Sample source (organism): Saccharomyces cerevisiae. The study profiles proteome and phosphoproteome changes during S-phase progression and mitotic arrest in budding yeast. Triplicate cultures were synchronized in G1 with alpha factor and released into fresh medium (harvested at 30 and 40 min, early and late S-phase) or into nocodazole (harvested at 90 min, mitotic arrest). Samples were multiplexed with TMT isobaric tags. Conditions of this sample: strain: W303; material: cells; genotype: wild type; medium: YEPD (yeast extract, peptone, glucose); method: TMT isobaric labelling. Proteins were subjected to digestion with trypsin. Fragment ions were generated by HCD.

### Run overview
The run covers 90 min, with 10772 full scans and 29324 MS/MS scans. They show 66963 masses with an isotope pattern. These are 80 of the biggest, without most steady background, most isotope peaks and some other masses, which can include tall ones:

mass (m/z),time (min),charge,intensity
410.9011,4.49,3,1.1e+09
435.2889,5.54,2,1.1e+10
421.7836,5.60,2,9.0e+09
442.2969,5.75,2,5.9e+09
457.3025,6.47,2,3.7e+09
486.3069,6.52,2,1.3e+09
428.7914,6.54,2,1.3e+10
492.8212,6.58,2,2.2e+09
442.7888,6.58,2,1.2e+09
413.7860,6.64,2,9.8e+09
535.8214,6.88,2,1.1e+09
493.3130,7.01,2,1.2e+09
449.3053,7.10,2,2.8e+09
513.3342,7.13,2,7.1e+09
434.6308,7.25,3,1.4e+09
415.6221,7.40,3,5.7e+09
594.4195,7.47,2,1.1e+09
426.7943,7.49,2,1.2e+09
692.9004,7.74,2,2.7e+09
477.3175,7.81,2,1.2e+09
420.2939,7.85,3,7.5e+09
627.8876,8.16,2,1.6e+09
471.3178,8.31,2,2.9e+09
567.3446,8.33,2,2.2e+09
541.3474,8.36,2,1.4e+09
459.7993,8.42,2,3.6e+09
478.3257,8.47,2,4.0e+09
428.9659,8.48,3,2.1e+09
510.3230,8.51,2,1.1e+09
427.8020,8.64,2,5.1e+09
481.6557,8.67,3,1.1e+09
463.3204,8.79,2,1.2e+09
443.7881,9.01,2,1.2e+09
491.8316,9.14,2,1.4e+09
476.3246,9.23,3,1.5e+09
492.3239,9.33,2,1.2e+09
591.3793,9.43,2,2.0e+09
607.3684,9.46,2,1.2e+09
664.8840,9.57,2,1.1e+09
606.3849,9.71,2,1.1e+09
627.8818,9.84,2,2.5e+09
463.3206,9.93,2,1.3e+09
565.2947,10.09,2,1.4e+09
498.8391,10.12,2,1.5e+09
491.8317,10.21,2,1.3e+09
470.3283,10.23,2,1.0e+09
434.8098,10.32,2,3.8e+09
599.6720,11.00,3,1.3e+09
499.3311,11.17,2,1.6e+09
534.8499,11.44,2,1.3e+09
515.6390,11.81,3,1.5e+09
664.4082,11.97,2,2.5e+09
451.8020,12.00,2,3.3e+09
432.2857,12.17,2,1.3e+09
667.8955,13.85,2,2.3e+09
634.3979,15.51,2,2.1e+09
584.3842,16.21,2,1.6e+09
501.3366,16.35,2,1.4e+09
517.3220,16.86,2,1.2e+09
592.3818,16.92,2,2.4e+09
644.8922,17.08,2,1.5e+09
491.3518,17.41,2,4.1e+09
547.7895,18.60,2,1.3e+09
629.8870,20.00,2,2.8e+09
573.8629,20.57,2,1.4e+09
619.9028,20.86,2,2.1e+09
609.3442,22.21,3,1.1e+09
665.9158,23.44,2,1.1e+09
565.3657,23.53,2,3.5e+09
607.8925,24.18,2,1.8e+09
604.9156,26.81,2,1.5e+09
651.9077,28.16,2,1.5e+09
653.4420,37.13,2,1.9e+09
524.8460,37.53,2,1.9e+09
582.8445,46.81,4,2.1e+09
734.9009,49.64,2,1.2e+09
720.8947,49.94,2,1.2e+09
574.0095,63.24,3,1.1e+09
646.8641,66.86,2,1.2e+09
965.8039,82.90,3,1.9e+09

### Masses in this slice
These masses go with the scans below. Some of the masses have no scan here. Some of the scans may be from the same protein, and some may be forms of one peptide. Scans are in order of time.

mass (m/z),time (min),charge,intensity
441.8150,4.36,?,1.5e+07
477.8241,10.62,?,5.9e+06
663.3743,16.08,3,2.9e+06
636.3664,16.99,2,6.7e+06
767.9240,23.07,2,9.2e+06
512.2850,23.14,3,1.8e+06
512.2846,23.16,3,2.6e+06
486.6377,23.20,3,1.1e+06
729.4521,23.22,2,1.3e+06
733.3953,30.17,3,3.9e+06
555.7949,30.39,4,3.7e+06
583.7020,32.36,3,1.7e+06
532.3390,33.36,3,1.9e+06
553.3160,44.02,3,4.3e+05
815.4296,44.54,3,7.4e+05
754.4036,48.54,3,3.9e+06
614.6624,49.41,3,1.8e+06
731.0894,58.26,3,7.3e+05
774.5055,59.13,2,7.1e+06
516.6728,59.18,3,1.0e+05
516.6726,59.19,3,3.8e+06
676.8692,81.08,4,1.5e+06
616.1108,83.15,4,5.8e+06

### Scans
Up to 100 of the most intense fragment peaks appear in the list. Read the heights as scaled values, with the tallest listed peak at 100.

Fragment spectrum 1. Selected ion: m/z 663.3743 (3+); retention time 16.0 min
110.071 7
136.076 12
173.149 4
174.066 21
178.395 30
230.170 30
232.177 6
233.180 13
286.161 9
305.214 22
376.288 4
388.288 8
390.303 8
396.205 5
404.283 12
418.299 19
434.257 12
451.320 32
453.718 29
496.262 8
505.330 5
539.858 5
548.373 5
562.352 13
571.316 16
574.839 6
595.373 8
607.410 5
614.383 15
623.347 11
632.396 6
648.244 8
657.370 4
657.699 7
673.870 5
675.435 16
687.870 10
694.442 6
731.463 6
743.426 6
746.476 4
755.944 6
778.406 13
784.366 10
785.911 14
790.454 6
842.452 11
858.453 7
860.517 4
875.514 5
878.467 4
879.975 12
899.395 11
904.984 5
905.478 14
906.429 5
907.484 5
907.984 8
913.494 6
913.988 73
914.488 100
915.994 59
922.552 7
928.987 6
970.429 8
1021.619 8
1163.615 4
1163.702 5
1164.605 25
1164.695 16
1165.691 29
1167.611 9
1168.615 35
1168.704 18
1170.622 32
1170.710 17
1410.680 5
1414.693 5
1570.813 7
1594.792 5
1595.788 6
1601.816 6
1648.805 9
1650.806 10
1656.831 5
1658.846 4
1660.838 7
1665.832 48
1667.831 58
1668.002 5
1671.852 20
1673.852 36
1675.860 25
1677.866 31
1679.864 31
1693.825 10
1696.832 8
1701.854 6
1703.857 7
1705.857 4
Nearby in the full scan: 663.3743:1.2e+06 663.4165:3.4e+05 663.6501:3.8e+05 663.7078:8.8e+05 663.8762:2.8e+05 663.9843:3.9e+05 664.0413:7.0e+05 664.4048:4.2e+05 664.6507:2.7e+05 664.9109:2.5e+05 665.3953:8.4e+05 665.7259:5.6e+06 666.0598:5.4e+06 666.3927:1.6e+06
Possible sequences: {"[TMTpro]-LSGIANNRDEYK[TMTpro]": "90%"}
Labelled peaks:
y1	451.320
y2	614.383
y3	743.426
y4	858.453
y11	1570.813
y11++	785.911
b1	418.299
b2	505.330
b3	562.352
b4	675.435
b5	746.476
b6	860.517
b9++	623.347
b10++	687.870
a1	390.303
precursor-H2O+++	657.370
precursor-NH3+++	657.699
immonium Y	136.076
tag ion	305.214

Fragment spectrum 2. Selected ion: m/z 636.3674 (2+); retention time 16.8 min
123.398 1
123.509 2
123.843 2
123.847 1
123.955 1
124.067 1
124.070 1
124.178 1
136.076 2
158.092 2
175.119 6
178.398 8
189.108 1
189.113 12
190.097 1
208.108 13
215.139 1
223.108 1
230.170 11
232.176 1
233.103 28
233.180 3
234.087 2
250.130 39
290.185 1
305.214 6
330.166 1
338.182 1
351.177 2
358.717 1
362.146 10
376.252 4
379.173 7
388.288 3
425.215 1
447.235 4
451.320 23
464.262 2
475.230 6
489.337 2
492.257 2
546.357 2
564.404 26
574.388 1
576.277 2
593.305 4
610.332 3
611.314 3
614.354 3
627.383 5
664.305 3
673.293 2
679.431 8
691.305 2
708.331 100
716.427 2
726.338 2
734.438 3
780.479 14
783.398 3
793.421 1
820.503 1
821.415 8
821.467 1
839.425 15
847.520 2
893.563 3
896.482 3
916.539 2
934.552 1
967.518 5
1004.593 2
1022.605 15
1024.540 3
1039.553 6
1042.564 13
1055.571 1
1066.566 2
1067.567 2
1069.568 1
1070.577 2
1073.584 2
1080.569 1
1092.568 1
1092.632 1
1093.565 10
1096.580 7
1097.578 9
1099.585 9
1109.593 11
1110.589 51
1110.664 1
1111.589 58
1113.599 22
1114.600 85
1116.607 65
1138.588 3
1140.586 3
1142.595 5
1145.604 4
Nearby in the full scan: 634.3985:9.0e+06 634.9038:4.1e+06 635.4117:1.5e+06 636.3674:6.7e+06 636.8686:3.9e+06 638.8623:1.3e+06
Possible sequences: {"[TMTpro]-ALGSTLSYR": "90%"}
Labelled peaks:
y1	175.119
y2	338.182
y3	425.215
y7	783.398
y8	896.482
b1	376.252
b2	489.337
b3	546.357
b5	734.438
b6	847.520
b7	934.552
y1-NH3	158.092
b5-H2O	716.427
b7-H2O	916.539
immonium Y	136.076
tag ion	305.214

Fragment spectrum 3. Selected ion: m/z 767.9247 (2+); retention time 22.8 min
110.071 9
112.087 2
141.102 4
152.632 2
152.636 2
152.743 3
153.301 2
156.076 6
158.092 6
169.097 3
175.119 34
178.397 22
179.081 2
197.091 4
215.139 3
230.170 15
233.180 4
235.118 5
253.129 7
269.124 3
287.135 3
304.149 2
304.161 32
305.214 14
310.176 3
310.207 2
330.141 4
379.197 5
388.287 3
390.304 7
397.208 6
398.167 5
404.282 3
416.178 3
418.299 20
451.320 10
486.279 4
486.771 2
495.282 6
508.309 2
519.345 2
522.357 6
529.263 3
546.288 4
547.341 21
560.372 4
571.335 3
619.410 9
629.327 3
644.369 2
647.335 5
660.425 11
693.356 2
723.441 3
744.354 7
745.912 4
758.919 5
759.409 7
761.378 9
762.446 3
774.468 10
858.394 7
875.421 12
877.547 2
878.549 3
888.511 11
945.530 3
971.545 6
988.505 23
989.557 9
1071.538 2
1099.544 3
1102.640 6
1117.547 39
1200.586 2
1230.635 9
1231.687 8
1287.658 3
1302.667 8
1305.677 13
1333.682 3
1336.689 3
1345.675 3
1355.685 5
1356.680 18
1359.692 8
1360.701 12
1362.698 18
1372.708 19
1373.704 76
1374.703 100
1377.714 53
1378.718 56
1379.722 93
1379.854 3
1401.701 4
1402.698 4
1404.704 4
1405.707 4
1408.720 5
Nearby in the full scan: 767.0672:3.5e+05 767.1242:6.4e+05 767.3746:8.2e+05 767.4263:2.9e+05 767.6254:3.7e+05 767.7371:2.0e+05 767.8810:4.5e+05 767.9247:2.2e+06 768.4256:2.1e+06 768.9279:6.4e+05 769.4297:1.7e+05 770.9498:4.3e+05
Possible sequences: {"[TMTpro]-IEINNTLEER": "99%"}
Labelled peaks:
y1	175.119
y2	304.161
y4	546.288
y5	647.335
y6	761.378
y7	875.421
y8	988.505
y9	1117.547
b1	418.299
b2	547.341
b3	660.425
b4	774.468
b5	888.511
b6	989.557
b7	1102.640
b8	1231.687
y1-NH3	158.092
y2-NH3	287.135
y3-NH3	416.178
y4-NH3	529.263
y5-H2O	629.327
y6-NH3	744.354
y7-NH3	858.394
y9-H2O	1099.544
b6-H2O	971.545
a1	390.304
a2	519.345
precursor-H2O++	758.919
precursor-NH3++	759.409
int NNT	330.141
immonium R-NH3	112.087
tag ion	305.214

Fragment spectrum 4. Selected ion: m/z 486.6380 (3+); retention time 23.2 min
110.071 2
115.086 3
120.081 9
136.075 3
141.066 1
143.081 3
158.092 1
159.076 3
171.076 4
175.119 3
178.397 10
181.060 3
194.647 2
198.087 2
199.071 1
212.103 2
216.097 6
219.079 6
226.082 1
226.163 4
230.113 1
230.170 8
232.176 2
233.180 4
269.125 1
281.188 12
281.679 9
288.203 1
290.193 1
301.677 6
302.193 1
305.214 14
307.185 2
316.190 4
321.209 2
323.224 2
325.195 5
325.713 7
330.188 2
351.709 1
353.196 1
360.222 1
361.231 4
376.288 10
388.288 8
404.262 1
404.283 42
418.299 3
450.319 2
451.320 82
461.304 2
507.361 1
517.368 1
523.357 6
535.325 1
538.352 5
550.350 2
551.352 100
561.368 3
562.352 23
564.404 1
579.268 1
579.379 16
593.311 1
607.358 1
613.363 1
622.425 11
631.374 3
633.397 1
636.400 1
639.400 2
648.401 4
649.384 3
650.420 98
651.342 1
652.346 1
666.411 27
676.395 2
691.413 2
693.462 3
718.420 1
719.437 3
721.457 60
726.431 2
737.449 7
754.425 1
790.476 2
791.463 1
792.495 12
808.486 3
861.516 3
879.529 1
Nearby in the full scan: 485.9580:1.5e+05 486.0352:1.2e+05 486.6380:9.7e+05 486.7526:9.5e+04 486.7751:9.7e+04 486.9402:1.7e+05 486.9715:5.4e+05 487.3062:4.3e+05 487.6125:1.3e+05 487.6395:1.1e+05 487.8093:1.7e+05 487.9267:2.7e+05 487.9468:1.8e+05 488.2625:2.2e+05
Possible sequences: {"[TMTpro]-VFVAASQK[TMTpro]": "99%"}
Labelled peaks:
y1	451.320
y1++	226.163
y2	579.379
y2++	290.193
y3	666.411
y4	737.449
y5	808.486
b1	404.283
b2	551.352
b3	650.420
b4	721.457
b5	792.495
b6	879.529
y2-H2O	561.368
y2-NH3	562.352
y2-NH3++	281.679
y3-H2O	648.401
y3-NH3	649.384
y3-NH3++	325.195
y4-H2O	719.437
y4-H2O++	360.222
y5-H2O	790.476
y5-NH3	791.463
b6-H2O	861.516
a1	376.288
a2	523.357
a3	622.425
a4	693.462
int AA-CO	115.086
int AS-H2O	141.066
int AA	143.081
int AS	159.076
int SQ-H2O	198.087
int AAS-H2O	212.103
int SQ	216.097
int AAS	230.113
immonium F	120.081
tag ion	305.214

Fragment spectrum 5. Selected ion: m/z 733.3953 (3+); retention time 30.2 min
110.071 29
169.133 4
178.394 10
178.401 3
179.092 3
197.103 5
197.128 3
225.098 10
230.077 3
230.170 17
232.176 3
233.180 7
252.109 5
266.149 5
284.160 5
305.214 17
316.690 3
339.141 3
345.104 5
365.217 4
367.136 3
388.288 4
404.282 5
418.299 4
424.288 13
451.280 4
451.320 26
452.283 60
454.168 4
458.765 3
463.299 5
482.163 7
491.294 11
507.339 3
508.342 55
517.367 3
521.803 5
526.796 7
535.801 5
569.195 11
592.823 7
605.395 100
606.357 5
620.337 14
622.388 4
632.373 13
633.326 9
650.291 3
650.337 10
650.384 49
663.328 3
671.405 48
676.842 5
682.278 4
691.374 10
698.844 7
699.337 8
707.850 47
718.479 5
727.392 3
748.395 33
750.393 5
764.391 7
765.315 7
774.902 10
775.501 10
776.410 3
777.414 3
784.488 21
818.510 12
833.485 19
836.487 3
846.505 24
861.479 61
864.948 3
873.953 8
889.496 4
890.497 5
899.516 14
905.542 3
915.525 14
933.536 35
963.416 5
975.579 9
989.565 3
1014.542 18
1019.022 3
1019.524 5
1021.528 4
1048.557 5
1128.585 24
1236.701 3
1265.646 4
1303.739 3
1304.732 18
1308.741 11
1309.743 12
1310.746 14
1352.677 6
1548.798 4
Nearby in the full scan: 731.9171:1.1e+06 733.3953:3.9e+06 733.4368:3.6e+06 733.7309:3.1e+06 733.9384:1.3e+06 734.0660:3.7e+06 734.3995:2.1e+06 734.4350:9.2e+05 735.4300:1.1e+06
Possible sequences: {"[TMTpro]-FPTPVSHNDDLYGK[TMTpro]": "99%"}
Labelled peaks:
y1	451.320
y2	508.342
y3	671.405
y4	784.488
y5	899.516
y6	1014.542
y7	1128.585
y8	1265.646
y8++	633.326
y9	1352.677
y9++	676.842
y11	1548.798
y11++	774.902
y13++	873.953
b1	452.283
b3	650.384
b5	846.505
b6	933.536
b7++	535.801
b8++	592.823
b9++	650.337
b10++	707.850
b11++	764.391
y13-H2O++	864.948
b3-H2O	632.373
b6-H2O	915.525
b7-H2O++	526.796
b10-H2O++	698.844
b10-NH3++	699.337
a1	424.288
a3	622.388
a5	818.510
a6	905.542
precursor-H2O+++	727.392
int PV-CO	169.133
int SH-CO	197.103
int PV	197.128
int SH	225.098
int ND	230.077
int HN	252.109
int PVS-H2O	266.149
int PVS	284.160
int SHN	339.141
int NDD	345.104
int HND	367.136
int SHND	454.168
int HNDD	482.163
int PVSHND	650.291
immonium H	110.071
tag ion	305.214
Looks chimeric with: [TMTpro]-WEAGIPGK[TMTpro], charge 2, m/z 733.44; its peaks: y3 605.395, b2 620.337, b3 691.374, y4 718.479, b4 748.395, y5 775.501, b5 861.479, y7 975.579

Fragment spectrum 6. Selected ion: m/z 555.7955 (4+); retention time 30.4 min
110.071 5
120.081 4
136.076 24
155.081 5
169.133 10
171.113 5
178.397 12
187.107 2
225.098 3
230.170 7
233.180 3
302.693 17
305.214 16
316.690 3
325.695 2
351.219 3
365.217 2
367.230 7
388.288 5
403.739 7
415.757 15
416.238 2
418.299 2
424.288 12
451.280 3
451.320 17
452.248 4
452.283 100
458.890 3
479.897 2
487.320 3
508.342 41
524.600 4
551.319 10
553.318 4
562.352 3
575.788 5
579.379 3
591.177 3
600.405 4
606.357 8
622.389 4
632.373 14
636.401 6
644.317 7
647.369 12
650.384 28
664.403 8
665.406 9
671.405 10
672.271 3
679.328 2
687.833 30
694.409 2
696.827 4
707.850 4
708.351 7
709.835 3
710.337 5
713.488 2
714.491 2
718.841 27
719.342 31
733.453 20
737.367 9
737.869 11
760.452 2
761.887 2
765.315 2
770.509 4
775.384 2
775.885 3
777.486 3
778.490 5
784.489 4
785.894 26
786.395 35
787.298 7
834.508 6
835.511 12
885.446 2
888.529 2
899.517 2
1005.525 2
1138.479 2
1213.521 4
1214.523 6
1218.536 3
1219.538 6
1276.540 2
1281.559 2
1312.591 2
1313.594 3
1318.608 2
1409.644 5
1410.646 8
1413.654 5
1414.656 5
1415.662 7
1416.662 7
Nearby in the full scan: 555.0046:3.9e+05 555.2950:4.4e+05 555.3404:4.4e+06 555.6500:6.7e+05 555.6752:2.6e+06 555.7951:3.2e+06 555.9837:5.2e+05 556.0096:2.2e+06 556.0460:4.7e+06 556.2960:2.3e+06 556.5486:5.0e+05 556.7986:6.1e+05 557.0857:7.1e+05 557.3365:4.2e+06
Compared with scan 5, the neutral mass is about 21.99 Da heavier. Shared peaks include scan 5's b1, b3, y1, y2, y3, y4 and y5. Shifted by that mass, divided by the ion's charge: that scan's b10++ to 718.841, b11++ to 775.384, y8++ to 644.317, y9++ to 687.833, y11++ to 785.894.
Possible sequences: {"[TMTpro]-FPTPVSHNDDLYGK[TMTpro] + a sodium ion in place of a proton (+21.982 Da) (site open)": "90%"}
Labelled peaks:
y1	451.320
y2	508.342
y3	671.405
y4	784.489
y5	899.517
y7++	575.788
y8++	644.317
y9++	687.833
y9+++	458.890
y10++	737.367
y11++	785.894
b1	452.283
b3	650.384
b10++	718.841
b11++	775.384
b3-H2O	632.373
b10-H2O++	709.835
a1	424.288
a3	622.389
int VS	187.107
int SH	225.098
int PVSHND[Cation:Na]	672.271
immonium H	110.071
immonium F	120.081
immonium Y	136.076
tag ion	305.214
b10++ iso1	719.342
y10++ iso1	737.869
b11++ iso1	775.885
y11++ iso1	786.395

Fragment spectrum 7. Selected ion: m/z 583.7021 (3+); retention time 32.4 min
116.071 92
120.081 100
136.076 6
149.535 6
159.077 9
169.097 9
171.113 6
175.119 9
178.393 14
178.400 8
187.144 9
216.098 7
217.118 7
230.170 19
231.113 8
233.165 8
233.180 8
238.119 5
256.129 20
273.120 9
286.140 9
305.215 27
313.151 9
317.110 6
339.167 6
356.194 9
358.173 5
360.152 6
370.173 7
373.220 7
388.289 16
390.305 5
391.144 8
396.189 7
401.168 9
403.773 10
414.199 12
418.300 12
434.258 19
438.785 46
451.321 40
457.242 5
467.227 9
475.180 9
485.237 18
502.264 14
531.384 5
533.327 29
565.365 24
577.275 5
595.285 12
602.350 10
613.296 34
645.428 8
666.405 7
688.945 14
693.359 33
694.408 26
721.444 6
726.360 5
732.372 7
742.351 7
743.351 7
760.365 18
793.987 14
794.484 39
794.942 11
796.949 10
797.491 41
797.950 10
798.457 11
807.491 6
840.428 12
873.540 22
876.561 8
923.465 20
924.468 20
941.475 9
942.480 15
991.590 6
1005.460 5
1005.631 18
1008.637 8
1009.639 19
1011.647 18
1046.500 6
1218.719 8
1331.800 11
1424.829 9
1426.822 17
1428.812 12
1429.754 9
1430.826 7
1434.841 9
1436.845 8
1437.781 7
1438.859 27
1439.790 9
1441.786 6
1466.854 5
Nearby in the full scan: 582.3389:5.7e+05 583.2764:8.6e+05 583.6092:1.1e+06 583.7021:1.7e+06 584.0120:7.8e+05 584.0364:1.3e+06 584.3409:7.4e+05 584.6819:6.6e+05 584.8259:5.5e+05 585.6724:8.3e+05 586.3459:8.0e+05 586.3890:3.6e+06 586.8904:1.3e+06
Possible sequences: {"[TMTpro]-LLNLDAK[TMTpro]PTR": "90%"}
Labelled peaks:
y1	175.119
y3	373.220
y5	876.561
y5++	438.785
y6	991.590
y8	1218.719
y9	1331.800
y9++	666.405
b1	418.300
b2	531.384
b3	645.428
b5	873.540
b7++	688.945
y3-NH3	356.194
a1	390.305
tag ion	305.215

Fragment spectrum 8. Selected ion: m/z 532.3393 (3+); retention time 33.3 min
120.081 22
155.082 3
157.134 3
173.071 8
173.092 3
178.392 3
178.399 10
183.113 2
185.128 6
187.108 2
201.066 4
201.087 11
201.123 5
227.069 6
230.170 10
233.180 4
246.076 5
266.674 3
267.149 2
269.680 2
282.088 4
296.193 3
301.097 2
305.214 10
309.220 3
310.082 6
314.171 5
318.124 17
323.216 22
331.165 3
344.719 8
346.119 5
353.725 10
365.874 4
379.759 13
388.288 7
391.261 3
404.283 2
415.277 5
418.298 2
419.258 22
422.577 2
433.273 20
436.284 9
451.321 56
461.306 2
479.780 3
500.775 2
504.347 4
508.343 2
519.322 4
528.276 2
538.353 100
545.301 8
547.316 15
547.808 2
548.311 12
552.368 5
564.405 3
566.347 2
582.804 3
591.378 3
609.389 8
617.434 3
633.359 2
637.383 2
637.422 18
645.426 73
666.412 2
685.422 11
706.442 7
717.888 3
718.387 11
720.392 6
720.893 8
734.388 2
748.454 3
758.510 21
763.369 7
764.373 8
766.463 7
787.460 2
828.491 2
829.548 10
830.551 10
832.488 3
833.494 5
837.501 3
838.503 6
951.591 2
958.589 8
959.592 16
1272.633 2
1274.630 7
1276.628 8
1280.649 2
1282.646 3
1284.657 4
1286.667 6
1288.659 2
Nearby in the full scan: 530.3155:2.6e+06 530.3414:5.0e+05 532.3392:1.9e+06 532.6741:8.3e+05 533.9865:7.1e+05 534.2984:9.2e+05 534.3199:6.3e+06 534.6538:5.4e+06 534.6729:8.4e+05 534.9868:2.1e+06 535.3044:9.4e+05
Possible sequences: {"[TMTpro]-QVIIAEVSK[TMTpro]": "99%"}
Labelled peaks:
y1	451.321
y2	538.353
y2++	269.680
y3	637.422
y4	766.463
y5	837.501
y5++	419.258
b1	433.273
b3	645.426
b4	758.510
b5	829.548
b6	958.589
y4-H2O	748.454
a2	504.347
a3	617.434
int IA-CO	157.134
int AE-CO	173.092
int IA	185.128
int VS	187.108
int AE	201.087
int IAE	314.171
tag ion	305.214
b5 iso1	830.551

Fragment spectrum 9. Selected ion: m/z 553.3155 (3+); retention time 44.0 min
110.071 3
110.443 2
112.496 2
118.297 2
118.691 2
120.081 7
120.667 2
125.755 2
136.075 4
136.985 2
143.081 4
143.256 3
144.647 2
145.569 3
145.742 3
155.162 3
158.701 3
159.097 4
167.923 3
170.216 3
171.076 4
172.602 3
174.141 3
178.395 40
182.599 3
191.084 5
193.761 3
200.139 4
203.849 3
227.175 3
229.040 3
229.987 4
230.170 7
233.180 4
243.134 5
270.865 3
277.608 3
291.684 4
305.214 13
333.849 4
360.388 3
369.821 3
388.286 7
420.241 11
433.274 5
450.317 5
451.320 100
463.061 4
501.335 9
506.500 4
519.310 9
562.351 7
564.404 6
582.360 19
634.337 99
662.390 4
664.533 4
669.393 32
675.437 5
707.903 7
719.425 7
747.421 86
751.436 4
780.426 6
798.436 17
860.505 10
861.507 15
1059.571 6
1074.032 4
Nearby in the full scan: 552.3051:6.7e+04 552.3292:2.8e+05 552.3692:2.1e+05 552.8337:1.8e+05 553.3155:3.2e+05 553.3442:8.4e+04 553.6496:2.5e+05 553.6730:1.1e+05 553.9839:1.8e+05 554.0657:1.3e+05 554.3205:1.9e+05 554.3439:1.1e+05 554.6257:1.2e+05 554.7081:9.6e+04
Possible sequences: {"[TMTpro]-DVDLIESMK[TMTpro]": "99%"}
Labelled peaks:
y1	451.320
y2	582.360
y2++	291.684
y3	669.393
y4	798.436
b1	420.241
b2	519.310
b3	634.337
b4	747.421
b5	860.505
y4-H2O	780.426
a4	719.425
int LI	227.175
int IE	243.134
tag ion	305.214

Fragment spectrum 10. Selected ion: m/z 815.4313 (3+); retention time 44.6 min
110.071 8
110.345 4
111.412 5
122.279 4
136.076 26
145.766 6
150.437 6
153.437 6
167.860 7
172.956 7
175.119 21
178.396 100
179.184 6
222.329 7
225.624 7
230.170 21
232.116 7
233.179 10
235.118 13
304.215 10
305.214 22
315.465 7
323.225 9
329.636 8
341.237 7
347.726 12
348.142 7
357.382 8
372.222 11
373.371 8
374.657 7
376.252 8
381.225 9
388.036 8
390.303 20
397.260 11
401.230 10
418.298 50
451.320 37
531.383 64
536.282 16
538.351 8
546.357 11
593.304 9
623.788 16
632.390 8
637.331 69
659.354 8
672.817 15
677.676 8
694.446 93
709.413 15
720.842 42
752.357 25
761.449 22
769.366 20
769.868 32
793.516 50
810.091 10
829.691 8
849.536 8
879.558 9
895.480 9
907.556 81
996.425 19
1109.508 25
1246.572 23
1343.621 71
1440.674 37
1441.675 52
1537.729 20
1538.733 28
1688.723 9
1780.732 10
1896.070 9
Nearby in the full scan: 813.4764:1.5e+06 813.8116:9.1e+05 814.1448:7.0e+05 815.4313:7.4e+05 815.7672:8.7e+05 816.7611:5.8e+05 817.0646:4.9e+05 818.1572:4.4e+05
Possible sequences: {"[TMTpro]-LLYVNPPPHLEDDTPYTR": "99%"}
Labelled peaks:
y1	175.119
y4	536.282
y5	637.331
y6	752.357
y8	996.425
y9	1109.508
y10	1246.572
y10++	623.788
y11	1343.621
y12	1440.674
y12++	720.842
y13	1537.729
y13++	769.366
b1	418.298
b2	531.383
b3	694.446
b4	793.516
b5	907.556
b13-H2O++	895.480
a1	390.303
a5	879.558
int PH	235.118
immonium H	110.071
immonium Y	136.076
tag ion	305.214
y13++ iso1	769.868
y12 iso1	1441.675
y13 iso1	1538.733

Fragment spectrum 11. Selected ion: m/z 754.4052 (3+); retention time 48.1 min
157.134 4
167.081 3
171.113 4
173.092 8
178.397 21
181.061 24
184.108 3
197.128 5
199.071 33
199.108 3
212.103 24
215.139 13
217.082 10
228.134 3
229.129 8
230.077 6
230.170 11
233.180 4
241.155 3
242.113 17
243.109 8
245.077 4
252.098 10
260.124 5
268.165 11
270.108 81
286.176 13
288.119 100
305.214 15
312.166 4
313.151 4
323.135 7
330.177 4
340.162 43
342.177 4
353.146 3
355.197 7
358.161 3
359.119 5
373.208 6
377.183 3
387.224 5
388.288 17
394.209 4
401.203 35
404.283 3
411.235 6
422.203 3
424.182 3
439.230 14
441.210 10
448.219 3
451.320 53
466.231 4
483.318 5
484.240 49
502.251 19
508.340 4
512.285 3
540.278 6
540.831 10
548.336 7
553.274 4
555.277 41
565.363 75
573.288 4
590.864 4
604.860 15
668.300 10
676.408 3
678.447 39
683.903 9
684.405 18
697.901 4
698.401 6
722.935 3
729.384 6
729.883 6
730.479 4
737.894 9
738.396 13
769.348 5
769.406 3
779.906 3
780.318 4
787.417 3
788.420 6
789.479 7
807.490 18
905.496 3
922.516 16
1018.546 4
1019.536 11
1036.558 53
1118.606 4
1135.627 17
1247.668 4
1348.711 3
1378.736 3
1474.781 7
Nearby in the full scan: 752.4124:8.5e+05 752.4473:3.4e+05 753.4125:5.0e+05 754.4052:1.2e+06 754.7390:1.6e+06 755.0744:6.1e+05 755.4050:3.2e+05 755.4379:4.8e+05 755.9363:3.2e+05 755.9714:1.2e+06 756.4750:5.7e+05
Possible sequences: {"[Acetyl]-SSAITALTPNQVNDELNK[TMTpro]": "99%"}
Labelled peaks:
y1	451.320
y2	565.363
y3	678.447
y4	807.490
y5	922.516
y6	1036.558
y7	1135.627
y10	1474.781
y10++	737.894
y11++	788.420
b2	217.082
b3	288.119
b4	401.203
b5	502.251
b6	573.288
b8	787.417
y2-NH3	548.336
y4-H2O	789.479
y5-NH3	905.496
y6-H2O	1018.546
y6-NH3	1019.536
y7-NH3	1118.606
y10-NH3++	729.384
y11-NH3++	779.906
b2-H2O	199.071
b3-H2O	270.108
b5-H2O	484.240
b6-H2O	555.277
b8-H2O	769.406
a3	260.124
a4	373.208
int TP-CO	171.113
int TA	173.092
int PN-CO	184.108
int IT-H2O	197.128
int TP	199.108
int PN	212.103
int IT	215.139
int QV	228.134
int ND	230.077
int NQ	243.109
int DE	245.077
int AIT-H2O	268.165
int AIT	286.176
int TPN	313.151
int PNQ	340.162
int NQV	342.177
int DEL	358.161
int NDE	359.119
int TALT	387.224
int PNQV	439.230
int TPNQ	441.210
int PNQVN	553.274
int PNQVND	668.300
tag ion	305.214
y10-NH3++ iso1	729.883
y10++ iso1	738.396

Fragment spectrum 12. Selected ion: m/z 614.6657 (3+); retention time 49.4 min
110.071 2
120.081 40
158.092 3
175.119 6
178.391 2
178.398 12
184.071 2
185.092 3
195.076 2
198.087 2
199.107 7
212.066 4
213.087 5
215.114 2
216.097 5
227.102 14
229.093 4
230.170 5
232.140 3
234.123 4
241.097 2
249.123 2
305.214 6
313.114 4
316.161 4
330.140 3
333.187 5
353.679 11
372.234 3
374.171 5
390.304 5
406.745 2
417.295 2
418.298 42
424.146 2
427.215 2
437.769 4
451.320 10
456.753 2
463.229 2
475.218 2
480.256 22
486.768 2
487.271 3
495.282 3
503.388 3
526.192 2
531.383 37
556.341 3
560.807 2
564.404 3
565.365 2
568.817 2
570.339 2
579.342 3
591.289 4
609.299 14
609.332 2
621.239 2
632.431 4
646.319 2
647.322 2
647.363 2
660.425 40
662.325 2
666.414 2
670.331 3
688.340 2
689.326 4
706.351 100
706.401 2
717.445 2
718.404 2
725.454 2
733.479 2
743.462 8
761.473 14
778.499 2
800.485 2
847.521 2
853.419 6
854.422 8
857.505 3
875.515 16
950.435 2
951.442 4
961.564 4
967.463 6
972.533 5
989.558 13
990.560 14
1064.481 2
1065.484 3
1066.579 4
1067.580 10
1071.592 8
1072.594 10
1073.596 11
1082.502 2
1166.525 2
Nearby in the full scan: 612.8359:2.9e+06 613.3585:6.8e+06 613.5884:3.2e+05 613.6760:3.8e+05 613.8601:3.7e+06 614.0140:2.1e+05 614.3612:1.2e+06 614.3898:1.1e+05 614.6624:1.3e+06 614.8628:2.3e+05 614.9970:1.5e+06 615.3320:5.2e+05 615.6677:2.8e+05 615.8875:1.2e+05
Possible sequences: {"[TMTpro]-LLETNNFPEFTGR": "90%"}
Labelled peaks:
y1	175.119
y2	232.140
y3	333.187
y4	480.256
y5	609.299
y6	706.351
y6++	353.679
y7	853.419
y7++	427.215
y8	967.463
b1	418.298
b2	531.383
b3	660.425
b4	761.473
b5	875.515
b6	989.558
y1-NH3	158.092
y2-NH3	215.114
y3-NH3	316.161
y4-NH3	463.229
y5-H2O	591.289
y6-H2O	688.340
y6-NH3	689.326
y8-NH3	950.435
y9-NH3	1064.481
b4-H2O	743.462
b5-H2O	857.505
b6-NH3	972.533
a1	390.304
a2	503.388
a3	632.431
a4	733.479
a5	847.521
a6	961.564
int TN-H2O	198.087
int PE-CO	199.107
int TN	216.097
int PE	227.102
int NN	229.093
int FT	249.123
int TNN	330.140
int FPE	374.171
int PEFT	475.218
immonium F	120.081
tag ion	305.214
b6 iso1	990.560

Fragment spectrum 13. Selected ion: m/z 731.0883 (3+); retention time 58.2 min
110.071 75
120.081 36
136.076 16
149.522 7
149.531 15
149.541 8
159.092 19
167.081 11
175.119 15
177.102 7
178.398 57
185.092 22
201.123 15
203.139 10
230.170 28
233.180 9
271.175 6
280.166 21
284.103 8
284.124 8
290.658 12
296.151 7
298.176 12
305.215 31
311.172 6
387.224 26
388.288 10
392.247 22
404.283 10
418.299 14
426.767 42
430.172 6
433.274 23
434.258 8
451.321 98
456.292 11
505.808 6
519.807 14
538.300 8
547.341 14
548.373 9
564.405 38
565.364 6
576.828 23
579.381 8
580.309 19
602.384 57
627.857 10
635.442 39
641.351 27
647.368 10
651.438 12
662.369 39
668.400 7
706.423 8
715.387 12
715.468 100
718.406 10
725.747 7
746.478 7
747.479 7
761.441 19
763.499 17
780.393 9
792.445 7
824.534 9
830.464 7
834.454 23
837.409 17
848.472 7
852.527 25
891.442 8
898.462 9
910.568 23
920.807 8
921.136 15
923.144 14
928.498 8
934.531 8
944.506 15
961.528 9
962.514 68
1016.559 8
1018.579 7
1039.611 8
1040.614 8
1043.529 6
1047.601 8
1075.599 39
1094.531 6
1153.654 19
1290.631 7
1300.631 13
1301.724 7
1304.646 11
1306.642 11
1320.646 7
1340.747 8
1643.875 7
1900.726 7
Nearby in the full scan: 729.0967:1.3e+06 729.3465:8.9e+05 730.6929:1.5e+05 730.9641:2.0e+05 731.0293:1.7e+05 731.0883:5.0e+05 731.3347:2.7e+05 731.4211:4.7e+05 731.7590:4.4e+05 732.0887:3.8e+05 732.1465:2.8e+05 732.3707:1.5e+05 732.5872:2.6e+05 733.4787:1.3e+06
Possible sequences: {"[TMTpro]-SPILHWNEFQALK[TMTpro]": "99%"}
Labelled peaks:
y1	451.321
y2	564.405
y3	635.442
y4	763.499
y5	910.568
y6	1039.611
y7	1153.654
b1	392.247
b3	602.384
b4	715.468
b5	852.527
b5++	426.767
b6++	519.807
b7++	576.828
b8++	641.351
y4-NH3	746.478
a5	824.534
int WNE	430.172
int PILHW	647.368
immonium H	110.071
immonium F	120.081
immonium W	159.092
tag ion	305.215
y6 iso1	1040.614

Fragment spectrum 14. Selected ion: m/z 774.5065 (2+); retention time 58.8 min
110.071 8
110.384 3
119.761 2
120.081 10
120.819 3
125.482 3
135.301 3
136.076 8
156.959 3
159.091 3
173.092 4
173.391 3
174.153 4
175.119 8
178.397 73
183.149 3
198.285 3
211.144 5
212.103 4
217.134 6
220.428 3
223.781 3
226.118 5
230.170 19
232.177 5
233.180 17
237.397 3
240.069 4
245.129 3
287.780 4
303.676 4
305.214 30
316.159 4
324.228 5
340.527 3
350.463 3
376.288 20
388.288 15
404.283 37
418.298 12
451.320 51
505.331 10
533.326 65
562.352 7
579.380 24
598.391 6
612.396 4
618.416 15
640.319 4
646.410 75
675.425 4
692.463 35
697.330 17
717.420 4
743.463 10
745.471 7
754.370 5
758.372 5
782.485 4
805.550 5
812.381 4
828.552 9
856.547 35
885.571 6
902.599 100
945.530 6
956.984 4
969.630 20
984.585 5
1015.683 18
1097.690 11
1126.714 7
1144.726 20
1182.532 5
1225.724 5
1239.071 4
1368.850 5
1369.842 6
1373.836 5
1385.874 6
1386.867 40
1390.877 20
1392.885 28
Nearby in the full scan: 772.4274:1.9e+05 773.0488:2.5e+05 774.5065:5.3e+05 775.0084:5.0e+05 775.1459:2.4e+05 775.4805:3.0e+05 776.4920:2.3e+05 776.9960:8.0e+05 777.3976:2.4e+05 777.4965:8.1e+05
Possible sequences: {"[TMTpro]-VELPLLQK[TMTpro]": "99%"}
Labelled peaks:
y1	451.320
y2	579.380
y3	692.463
y4	805.550
y5	902.599
y6	1015.683
y7	1144.726
b1	404.283
b2	533.326
b3	646.410
b4	743.463
b5	856.547
b6	969.630
b7	1097.690
y2-NH3	562.352
y5-NH3	885.571
y7-H2O	1126.714
a1	376.288
a2	505.331
a3	618.416
a5	828.552
int LP-CO	183.149
int LP	211.144
int LPL	324.228
tag ion	305.214

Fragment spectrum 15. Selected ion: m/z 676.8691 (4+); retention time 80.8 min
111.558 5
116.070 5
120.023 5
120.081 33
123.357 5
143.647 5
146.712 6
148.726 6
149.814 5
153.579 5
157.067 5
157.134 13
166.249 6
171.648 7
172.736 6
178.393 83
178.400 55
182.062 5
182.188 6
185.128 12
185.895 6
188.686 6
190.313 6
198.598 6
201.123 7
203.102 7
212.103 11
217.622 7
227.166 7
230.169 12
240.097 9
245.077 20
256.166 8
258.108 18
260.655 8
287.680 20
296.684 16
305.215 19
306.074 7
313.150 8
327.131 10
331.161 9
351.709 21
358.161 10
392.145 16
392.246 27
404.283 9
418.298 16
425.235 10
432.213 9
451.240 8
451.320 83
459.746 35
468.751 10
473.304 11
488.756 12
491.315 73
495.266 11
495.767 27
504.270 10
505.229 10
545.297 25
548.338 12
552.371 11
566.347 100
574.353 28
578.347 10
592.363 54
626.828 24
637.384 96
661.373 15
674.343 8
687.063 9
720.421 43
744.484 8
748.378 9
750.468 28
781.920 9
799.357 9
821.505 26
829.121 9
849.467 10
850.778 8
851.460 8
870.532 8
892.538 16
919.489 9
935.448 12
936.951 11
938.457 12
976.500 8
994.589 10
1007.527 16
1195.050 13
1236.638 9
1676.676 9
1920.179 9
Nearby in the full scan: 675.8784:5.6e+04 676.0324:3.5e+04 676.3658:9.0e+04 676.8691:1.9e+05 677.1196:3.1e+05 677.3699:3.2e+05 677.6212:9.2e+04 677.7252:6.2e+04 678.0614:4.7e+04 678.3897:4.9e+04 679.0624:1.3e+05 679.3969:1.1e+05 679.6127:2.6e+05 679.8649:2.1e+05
Possible sequences: {"[TMTpro]-SVTQESALDEFLSTAALADK[TMTpro]": "99%"}
Labelled peaks:
y1	451.320
y2	566.347
y3	637.384
y4	750.468
y5	821.505
y6	892.538
b1	392.246
b2	491.315
b3	592.363
b4	720.421
b5	849.467
b7	1007.527
y2-H2O	548.338
y15-H2O++	919.489
b2-H2O	473.304
b3-H2O	574.353
int AL-CO	157.134
int AL	185.128
int VT	201.123
int QE-H2O	240.097
int DE	245.077
int AAL	256.166
int QE	258.108
int STAA	331.161
int LDE	358.161
int DEF	392.145
int LDEF	505.229
immonium F	120.081
tag ion	305.215

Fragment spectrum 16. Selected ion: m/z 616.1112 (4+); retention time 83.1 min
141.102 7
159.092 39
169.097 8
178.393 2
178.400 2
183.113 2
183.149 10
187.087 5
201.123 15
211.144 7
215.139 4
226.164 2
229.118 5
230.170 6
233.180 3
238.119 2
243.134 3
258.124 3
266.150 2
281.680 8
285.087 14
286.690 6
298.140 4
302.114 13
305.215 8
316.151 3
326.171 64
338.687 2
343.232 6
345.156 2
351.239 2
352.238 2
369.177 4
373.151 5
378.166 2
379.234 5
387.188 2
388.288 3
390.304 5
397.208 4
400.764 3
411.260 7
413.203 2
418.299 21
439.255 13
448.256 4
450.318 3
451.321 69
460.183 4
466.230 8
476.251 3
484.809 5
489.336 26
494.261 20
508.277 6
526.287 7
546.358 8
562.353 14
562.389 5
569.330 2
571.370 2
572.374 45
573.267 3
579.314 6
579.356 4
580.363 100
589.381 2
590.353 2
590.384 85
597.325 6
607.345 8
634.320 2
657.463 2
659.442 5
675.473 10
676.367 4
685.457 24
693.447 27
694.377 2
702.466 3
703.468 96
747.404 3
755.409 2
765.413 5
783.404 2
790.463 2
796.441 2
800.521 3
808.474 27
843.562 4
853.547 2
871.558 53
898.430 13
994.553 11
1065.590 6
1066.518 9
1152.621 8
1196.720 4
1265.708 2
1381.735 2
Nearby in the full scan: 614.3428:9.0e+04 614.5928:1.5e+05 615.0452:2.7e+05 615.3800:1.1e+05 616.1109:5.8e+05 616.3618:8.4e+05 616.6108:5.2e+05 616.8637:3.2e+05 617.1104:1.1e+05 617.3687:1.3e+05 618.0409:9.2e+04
Possible sequences: {"[TMTpro]-LATLPAPLDLSAWDIEK[TMTpro]": "99%"}
Labelled peaks:
y1	451.321
y1++	226.164
y2	580.363
y3	693.447
y4	808.474
y5	994.553
y6	1065.590
y7	1152.621
y8	1265.708
b1	418.299
b2	489.336
b3	590.384
b4	703.468
b5	800.521
b6	871.558
b9	1196.720
y2-H2O	562.353
y2-H2O++	281.680
y4-H2O	790.463
b3-H2O	572.374
b4-H2O	685.457
b6-H2O	853.547
a1	390.304
a3	562.389
a4	675.473
a6	843.562
int PA-CO	141.102
int PA	169.097
int LS-H2O	183.113
int LP-CO	183.149
int LS	201.123
int LP	211.144
int TL	215.139
int LD	229.118
int IE	243.134
int AW	258.124
int PAP	266.150
int DLS-H2O	298.140
int WD	302.114
int DLS	316.151
int PLD	326.171
int SAW	345.156
int AWD	373.151
int LPAP	379.234
int DLSA	387.188
int APLD	397.208
int PLDL	439.255
int SAWD	460.183
int PAPLD	494.261
int PLDLS	526.287
int PLDLSA	597.325
int PAPLDL	607.345
immonium W	159.092
tag ion	305.215

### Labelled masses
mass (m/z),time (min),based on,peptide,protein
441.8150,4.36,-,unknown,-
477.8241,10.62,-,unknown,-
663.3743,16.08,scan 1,[TMTpro]-LSGIANNRDEYK[TMTpro],VMA4
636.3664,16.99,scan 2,[TMTpro]-ALGSTLSYR,GLT1
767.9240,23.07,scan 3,[TMTpro]-IEINNTLEER,VMA4
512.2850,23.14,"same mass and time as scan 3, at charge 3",[TMTpro]-IEINNTLEER,VMA4
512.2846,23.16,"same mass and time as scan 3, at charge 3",[TMTpro]-IEINNTLEER,VMA4
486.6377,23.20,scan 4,[TMTpro]-VFVAASQK[TMTpro],RPG1
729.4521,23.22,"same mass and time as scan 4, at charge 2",[TMTpro]-VFVAASQK[TMTpro],RPG1
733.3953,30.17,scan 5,[TMTpro]-FPTPVSHNDDLYGK[TMTpro],RPL1A
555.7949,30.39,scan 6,[TMTpro]-FPTPVSHNDDLYGK[TMTpro] with a sodium ion in place of a proton (+21.982 Da) (unlocalised),RPL1A
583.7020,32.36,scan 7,[TMTpro]-LLNLDAK[TMTpro]PTR,RPG1
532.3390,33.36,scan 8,[TMTpro]-QVIIAEVSK[TMTpro],RPG1
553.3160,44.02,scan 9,[TMTpro]-DVDLIESMK[TMTpro],VMA4
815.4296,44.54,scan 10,[TMTpro]-LLYVNPPPHLEDDTPYTR,LSG1
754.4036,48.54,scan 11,[Acetyl]-SSAITALTPNQVNDELNK[TMTpro],VMA4
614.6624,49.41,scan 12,[TMTpro]-LLETNNFPEFTGR,GLT1
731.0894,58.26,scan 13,[TMTpro]-SPILHWNEFQALK[TMTpro],GLT1
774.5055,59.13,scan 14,[TMTpro]-VELPLLQK[TMTpro],RPG1
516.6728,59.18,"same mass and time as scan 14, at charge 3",[TMTpro]-VELPLLQK[TMTpro],RPG1
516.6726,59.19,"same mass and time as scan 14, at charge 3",[TMTpro]-VELPLLQK[TMTpro],RPG1
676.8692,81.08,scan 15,[TMTpro]-SVTQESALDEFLSTAALADK[TMTpro],LSG1
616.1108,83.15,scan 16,[TMTpro]-LATLPAPLDLSAWDIEK[TMTpro],RPG1

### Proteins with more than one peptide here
- Scans 1, 3, 9 and 11: 4 peptides of V-type proton ATPase subunit E (VMA4, P22203). These scans cover residues 2-19, 107-118, 145-153 and 197-206 of its 233 residues.
- Scans 2, 12 and 13: 3 peptides of Glutamate synthase [NADH] (GLT1, Q12680). These scans cover residues 612-624, 1326-1334 and 1722-1734 of its 2145 residues.
- Scans 4, 7, 8, 14 and 16: 5 peptides of Eukaryotic translation initiation factor 3 subunit A (RPG1, P38249). These scans cover residues 354-363, 432-439, 451-467, 699-707 and 733-740 of its 964 residues.
- Scans 10 and 15: 2 peptides of Large subunit GTPase 1 (LSG1, P53145). These scans cover residues 67-86 and 496-513 of its 640 residues.